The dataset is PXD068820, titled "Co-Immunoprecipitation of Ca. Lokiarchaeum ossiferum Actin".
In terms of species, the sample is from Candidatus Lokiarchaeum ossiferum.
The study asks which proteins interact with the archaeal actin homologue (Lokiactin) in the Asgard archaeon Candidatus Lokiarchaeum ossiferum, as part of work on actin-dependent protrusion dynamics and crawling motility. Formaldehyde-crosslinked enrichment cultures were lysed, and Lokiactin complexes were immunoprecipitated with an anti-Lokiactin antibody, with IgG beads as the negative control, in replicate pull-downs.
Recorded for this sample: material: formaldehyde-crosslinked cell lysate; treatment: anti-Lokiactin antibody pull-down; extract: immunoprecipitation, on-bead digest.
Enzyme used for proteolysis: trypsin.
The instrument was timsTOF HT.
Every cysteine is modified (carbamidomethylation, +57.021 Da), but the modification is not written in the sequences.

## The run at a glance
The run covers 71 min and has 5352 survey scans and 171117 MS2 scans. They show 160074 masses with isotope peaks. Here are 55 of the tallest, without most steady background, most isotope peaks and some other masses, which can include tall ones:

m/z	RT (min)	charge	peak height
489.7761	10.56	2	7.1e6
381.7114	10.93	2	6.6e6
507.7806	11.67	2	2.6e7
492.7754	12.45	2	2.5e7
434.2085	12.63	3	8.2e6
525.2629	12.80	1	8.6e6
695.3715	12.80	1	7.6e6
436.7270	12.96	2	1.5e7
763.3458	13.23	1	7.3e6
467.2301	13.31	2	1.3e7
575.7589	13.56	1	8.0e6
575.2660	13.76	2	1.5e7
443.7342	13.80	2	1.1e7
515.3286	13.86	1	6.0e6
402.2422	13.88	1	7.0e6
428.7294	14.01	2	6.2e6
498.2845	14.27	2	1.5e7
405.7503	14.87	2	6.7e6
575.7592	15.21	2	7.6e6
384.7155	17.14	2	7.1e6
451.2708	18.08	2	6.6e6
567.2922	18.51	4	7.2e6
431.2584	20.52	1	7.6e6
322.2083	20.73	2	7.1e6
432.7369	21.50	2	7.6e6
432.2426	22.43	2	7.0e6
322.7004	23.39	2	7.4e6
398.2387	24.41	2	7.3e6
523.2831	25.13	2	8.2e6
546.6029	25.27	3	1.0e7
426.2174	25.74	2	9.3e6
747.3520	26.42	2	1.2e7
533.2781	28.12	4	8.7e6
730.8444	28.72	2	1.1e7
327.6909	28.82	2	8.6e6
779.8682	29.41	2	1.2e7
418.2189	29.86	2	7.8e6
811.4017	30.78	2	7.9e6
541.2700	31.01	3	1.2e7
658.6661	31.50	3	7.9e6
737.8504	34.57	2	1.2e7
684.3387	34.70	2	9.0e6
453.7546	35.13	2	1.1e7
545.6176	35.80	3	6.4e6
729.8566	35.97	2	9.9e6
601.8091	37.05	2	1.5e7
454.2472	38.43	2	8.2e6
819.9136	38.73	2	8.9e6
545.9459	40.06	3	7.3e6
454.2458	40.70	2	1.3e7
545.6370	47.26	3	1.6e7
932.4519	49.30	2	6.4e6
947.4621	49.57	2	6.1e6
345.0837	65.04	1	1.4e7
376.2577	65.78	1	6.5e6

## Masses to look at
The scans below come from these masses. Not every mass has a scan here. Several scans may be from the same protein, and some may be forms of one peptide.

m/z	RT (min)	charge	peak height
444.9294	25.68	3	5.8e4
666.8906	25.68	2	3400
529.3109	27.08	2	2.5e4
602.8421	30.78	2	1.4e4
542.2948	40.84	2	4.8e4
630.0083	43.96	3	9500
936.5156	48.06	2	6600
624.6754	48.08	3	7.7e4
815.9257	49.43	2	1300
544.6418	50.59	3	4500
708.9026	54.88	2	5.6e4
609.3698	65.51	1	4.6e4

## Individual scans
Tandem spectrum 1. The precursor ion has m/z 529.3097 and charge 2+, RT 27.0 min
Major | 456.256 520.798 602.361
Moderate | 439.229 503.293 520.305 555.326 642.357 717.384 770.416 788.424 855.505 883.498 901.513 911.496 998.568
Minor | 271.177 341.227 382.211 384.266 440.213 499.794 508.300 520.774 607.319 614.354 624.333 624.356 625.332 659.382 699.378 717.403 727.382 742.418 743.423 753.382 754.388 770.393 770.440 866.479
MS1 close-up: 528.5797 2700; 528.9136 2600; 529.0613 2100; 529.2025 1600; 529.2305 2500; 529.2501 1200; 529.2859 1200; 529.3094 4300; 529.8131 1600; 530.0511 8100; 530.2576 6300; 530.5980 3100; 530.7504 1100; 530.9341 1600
Peak labels: y4 at 503.293 | y5 +V at 602.361 | y6 +D at 717.384 | y7 +A at 788.424 | y8 +L at 901.513 | b3 +RLA at 341.227 | b4 +D at 456.256 | b5 +V at 555.326 | b6 +S at 642.357 | b7 +Q at 770.416 | b8 +L at 883.498 | y2-NH3 at 271.177 | y6-H2O at 699.378 | b4-NH3 at 439.229 | b6-NH3 at 625.332 | b7-NH3 at 753.382 | b8-NH3 at 866.479 | a7 at 742.418 | a8 at 855.505 | prec-H2O++ at 520.305 | prec-NH3++ at 520.798
Best hit: RLADVSQLR (99%)

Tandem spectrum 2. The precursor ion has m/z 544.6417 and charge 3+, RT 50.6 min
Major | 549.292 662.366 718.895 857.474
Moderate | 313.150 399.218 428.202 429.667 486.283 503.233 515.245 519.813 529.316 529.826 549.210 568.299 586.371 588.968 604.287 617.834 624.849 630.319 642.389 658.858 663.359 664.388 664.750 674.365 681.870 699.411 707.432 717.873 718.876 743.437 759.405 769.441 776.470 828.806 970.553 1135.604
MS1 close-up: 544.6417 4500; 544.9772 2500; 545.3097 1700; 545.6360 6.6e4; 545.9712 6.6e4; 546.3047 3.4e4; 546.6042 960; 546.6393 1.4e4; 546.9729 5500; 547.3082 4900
Peak labels: y5 at 549.292 | y6 +I at 662.366 | b6 at 642.389 | b7 +T at 743.437 | b8 +N at 857.474 | b9 +L at 970.553
Best hit: SKIELATNLISDISK (90%)

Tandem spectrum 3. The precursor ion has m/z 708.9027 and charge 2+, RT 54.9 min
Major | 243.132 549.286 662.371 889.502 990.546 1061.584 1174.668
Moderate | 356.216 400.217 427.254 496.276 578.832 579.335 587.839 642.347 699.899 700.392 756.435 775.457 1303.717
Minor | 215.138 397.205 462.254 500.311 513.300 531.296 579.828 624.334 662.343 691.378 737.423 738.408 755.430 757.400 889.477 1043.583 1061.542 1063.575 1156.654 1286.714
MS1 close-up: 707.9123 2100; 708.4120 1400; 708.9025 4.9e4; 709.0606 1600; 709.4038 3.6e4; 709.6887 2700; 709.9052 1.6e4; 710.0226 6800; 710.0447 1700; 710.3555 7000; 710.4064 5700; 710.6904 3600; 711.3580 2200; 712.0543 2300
Relative to scan 2, this peptide measures about 215.11 Da lighter. Shared peaks include scan 2's y5 and y6. Moved by the same mass: that scan's b8 to 642.347 (b6 here), b9 to 755.430 (b7 here).
Peak labels: y4 at 462.254 | y5 +S at 549.286 | y6 +I at 662.371 | y7 +L at 775.457 | y8 +N at 889.502 | y9 +T at 990.546 | y10 +A at 1061.584 | y10++ at 531.296 | y11 +L at 1174.668 | y11++ at 587.839 | y12 +E at 1303.717 | b2 +IE at 243.132 | b3 +L at 356.216 | b4 +A at 427.254 | b6 +TN at 642.347 | b7 +L at 755.430 | y10-H2O at 1043.583 | y11-H2O at 1156.654 | y11-H2O++ at 578.832 | b6-H2O at 624.334 | b7-H2O at 737.423 | b7-NH3 at 738.408 | a2 at 215.138 | prec-H2O++ at 699.899 | prec-NH3++ at 700.392 | internal LATN at 400.217
Best hit: IELATNLISDISK (99%)

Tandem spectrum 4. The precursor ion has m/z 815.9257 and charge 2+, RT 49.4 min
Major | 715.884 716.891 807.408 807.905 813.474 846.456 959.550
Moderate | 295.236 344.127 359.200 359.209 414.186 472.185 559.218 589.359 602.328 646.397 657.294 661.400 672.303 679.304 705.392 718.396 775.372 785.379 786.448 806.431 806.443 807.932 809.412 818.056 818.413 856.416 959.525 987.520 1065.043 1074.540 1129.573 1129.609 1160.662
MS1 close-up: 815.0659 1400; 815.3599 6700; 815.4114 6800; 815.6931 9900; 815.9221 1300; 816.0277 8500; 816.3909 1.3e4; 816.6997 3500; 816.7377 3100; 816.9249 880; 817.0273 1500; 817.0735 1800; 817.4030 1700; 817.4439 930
Peak labels: y5 at 589.359 | y6 +E at 718.396 | y7 +Q at 846.456 | y8 +L at 959.550 | b3 +PMD at 344.127 | b4 +Q at 472.185 | b5 +S at 559.218 | b6 +L at 672.303 | b7 +L at 785.379 | prec-NH3++ at 807.408 | prec-NH3++ M+1 at 807.905
Best hit: PMDQSLLQEELLSK (99%)

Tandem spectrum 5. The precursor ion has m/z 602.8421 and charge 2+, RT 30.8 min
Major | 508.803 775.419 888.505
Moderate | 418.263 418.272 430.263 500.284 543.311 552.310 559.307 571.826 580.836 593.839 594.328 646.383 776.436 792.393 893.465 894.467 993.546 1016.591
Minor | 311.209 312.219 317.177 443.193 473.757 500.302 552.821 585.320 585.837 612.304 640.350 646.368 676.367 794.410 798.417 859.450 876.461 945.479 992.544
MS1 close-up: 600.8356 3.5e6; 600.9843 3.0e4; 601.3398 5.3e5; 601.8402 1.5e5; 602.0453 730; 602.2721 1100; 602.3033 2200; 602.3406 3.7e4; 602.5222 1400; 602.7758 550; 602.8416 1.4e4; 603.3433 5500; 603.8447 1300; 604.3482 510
Peak labels: y4 at 418.263 | y6 +EV at 646.383 | y7 +E at 775.419 | y8 +L at 888.505 | y9 +K at 1016.591 | y9++ at 508.803 | y10++ +S at 552.310 | b3 +TSK at 317.177 | b4 +L at 430.263 | b5 +E at 559.307 | b9 at 945.479 | y5-NH3 at 500.302 | y9-NH3++ at 500.284 | y10-H2O++ at 543.311 | prec-H2O++ at 593.839 | prec-NH3++ at 594.328
Best hit: TSKLEEVTGLK (99%)

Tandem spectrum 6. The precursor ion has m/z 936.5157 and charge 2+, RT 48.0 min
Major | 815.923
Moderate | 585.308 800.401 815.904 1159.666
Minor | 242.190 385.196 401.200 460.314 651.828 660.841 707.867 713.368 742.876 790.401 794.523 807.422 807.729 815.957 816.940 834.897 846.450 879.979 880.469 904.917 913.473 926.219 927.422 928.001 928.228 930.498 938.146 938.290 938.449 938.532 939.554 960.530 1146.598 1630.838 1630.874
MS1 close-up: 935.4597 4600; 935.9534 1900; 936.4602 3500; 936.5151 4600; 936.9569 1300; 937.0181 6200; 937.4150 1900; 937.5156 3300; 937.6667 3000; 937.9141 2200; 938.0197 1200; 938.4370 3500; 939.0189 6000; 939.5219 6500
Compared with scan 4, the neutral mass is about 241.18 Da heavier. The peaks in common include that scan's y7. Shifted by that mass: that scan's b3 to 585.308 (b5 here), b4 to 713.368 (b6 here), b5 to 800.401 (b7 here), b6 to 913.473 (b8 here).
Peak labels: y4 at 460.314 | y7 +QEE at 846.450 | y10 +SLL at 1159.666 | y14 at 1630.838 | y14++ at 815.923 | y15++ +K at 879.979 | b2 +LK at 242.190 | b5 +PMD at 585.308 | b6 +Q at 713.368 | b7 +S at 800.401 | b8 +L at 913.473 | prec-NH3++ at 928.001
Best hit: LKPMDQSLLQEELLSK (99%)

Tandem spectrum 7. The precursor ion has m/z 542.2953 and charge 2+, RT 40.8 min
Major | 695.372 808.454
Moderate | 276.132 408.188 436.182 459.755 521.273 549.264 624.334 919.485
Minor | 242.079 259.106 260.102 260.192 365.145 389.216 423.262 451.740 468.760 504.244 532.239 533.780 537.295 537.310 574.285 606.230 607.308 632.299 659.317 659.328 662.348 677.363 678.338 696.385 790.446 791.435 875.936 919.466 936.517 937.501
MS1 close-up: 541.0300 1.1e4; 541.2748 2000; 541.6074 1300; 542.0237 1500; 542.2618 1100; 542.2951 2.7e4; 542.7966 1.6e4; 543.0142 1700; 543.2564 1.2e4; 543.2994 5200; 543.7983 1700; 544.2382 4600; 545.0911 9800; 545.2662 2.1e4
Peak labels: y2 +LK at 260.192 | y3 +Y at 423.262 | y4 +N at 537.310 | y5 +S at 624.334 | y6 +A at 695.372 | y7 +I at 808.454 | y8 +Q at 936.517 | y8++ at 468.760 | b2 +FQ at 276.132 | b3 +I at 389.216 | y5-NH3 at 607.308 | y6-H2O at 677.363 | y6-NH3 at 678.338 | y7-H2O at 790.446 | y7-NH3 at 791.435 | y8-NH3 at 919.485 | y8-H2O++ at 459.755 | b2-NH3 at 259.106 | b8-H2O at 919.466 | prec-NH3++ at 533.780 | internal SNY at 365.145 | internal ASNY at 436.182
Best hit: FQIASNYLK (99%)

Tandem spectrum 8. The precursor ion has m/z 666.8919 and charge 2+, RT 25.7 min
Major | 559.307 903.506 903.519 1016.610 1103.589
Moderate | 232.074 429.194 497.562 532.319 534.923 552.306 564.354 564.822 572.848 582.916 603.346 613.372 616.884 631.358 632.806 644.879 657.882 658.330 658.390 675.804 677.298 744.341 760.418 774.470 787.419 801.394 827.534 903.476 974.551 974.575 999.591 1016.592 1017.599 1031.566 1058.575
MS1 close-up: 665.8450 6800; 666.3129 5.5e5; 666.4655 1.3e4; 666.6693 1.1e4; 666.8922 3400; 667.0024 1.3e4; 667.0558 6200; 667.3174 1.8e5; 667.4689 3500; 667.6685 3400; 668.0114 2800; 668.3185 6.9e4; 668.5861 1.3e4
Relative to scan 5, the neutral mass is about 128.10 Da heavier. Recurring here: that scan's b5. Moved by the same mass, divided by the ion's charge: that scan's y6 to 774.470 (y7 here), y7 to 903.519 (y8 here), y8 to 1016.592 (y9 here), y9++ to 572.848 (y10++ here).
Peak labels: y7 at 774.470 | y8 +E at 903.519 | y9 +L at 1016.592 | y10++ +K at 572.848 | b5 at 559.307 | b7 +EV at 787.419 | b10 +TGL at 1058.575 | prec-H2O++ at 657.882 | prec-H2O++ M+1 at 658.390 | y9 M+1 at 1017.599
Best hit: TSKLEEVTGLKK (99%)

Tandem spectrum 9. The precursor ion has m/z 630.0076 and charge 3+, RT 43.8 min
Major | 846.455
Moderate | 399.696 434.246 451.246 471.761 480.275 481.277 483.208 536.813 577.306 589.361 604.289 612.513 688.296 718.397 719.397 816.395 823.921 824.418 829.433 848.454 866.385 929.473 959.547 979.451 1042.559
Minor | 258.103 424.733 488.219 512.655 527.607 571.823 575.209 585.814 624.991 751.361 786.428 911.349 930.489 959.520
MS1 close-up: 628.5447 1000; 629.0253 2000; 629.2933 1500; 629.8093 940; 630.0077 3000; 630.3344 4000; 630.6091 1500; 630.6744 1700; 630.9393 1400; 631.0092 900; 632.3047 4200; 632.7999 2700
Compared with scan 6, the neutral mass is about 15.98 Da heavier. The peaks in common include scan 6's y7. Shifted by that mass, divided by the ion's charge: that scan's b7 to 816.395, b8 to 929.473, y14++ to 823.921.
Peak labels: y5 at 589.361 | y6 +E at 718.397 | y7 +Q at 846.455 | y8 +L at 959.547 | y8++ at 480.275 | y9++ +L at 536.813 | y14++ at 823.921 | b7 at 816.395 | b8 +L at 929.473 | b9 +L at 1042.559 | b10++ +Q at 585.814 | y7-NH3 at 829.433 | y8-NH3++ at 471.761 | y10-NH3++ at 571.823 | b7-H2O++ at 399.696 | b10-NH3++ at 577.306 | internal KPM[Oxidation]D at 488.219 | internal PM[Oxidation]DQSL at 688.296
Best hit: LKPM[Oxidation]DQSLLQEELLSK (90%)

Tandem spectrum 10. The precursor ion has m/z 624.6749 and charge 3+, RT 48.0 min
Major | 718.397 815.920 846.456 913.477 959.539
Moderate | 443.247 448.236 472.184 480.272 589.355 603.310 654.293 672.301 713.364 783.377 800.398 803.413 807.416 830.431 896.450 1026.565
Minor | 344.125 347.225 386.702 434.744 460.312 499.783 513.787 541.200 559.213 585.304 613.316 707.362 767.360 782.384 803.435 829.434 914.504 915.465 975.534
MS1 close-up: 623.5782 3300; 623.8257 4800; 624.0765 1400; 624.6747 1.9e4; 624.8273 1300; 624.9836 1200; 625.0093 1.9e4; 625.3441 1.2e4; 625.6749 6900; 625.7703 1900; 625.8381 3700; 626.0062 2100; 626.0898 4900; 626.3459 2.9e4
Same neutral mass as scan 6, in a different charge state and at about the same time. The peaks in common include that scan's b5, b6, b7, b8, y4, y7 and y14++.
Peak labels: y3 +LSK at 347.225 | y4 +L at 460.312 | y5 +E at 589.355 | y6 +E at 718.397 | y7 +Q at 846.456 | y8 +L at 959.539 | y8++ at 480.272 | y14++ at 815.920 | b5 at 585.304 | b6 +Q at 713.364 | b7 +S at 800.398 | b8 +L at 913.477 | b9 +L at 1026.565 | b9++ at 513.787 | y7-NH3 at 829.434 | b7-H2O at 782.384 | b7-NH3 at 783.377 | b8-NH3 at 896.450 | b8-H2O++ at 448.236 | internal PMD at 344.125 | internal ELLS at 443.247 | internal PMDQ at 472.184 | internal PMDQS at 559.213 | internal PMDQSL at 672.301
Best hit: LKPMDQSLLQEELLSK (99%)

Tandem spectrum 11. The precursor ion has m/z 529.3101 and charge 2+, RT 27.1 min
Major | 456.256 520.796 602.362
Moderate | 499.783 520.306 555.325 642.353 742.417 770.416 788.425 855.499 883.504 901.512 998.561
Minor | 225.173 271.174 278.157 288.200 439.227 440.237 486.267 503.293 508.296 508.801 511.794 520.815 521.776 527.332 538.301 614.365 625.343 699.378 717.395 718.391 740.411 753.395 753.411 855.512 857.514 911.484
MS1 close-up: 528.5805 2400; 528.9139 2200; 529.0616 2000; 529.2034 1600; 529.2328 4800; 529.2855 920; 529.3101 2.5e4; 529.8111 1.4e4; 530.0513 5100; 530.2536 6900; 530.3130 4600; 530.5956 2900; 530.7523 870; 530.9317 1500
Same precursor as scan 1 and at about the same time. Recurring here: that scan's b6, b7, b8, y4, y5, y6, y7 and y8.
Peak labels: y2 +LR at 288.200 | y4 +SQ at 503.293 | y5 +V at 602.362 | y6 +D at 717.395 | y7 +A at 788.425 | y8 +L at 901.512 | b4 at 456.256 | b5 +V at 555.325 | b6 +S at 642.353 | b7 +Q at 770.416 | b8 +L at 883.504 | y2-NH3 at 271.174 | y4-NH3 at 486.267 | y6-H2O at 699.378 | b4-NH3 at 439.227 | b5-NH3 at 538.301 | b7-NH3 at 753.395 | a5 at 527.332 | a6 at 614.365 | a7 at 742.417 | a8 at 855.499 | prec-H2O++ at 520.306 | prec-NH3++ at 520.796
Best hit: RLADVSQLR (99%)

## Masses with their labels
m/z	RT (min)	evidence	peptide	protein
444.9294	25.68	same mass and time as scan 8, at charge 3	TSKLEEVTGLKK	Uncharacterized protein (A0ABY6HWK5)
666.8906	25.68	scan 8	TSKLEEVTGLKK	Uncharacterized protein (A0ABY6HWK5)
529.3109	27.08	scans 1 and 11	RLADVSQLR	Uncharacterized protein (A0ABY6HWK5)
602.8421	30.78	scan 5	TSKLEEVTGLK	Uncharacterized protein (A0ABY6HWK5)
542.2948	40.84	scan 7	FQIASNYLK	Uncharacterized protein (A0ABY6HWK5)
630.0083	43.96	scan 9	LKPM[Oxidation]DQSLLQEELLSK	Uncharacterized protein (A0ABY6HWK5)
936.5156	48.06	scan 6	LKPMDQSLLQEELLSK	Uncharacterized protein (A0ABY6HWK5)
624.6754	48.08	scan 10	LKPMDQSLLQEELLSK	Uncharacterized protein (A0ABY6HWK5)
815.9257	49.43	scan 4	PMDQSLLQEELLSK	Uncharacterized protein (A0ABY6HWK5)
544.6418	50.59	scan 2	SKIELATNLISDISK	Uncharacterized protein (A0ABY6HWK5)
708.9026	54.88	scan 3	IELATNLISDISK	Uncharacterized protein (A0ABY6HWK5)
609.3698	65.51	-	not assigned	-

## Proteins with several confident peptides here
- Scans 1, 2, 3, 4, 5, 6, 7, 8, 9, 10 and 11: 8 peptides of Uncharacterized protein (NEF87_004051, A0ABY6HWK5). These scans cover residues 224-247, 251-275 and 282-293 of its 488 residues.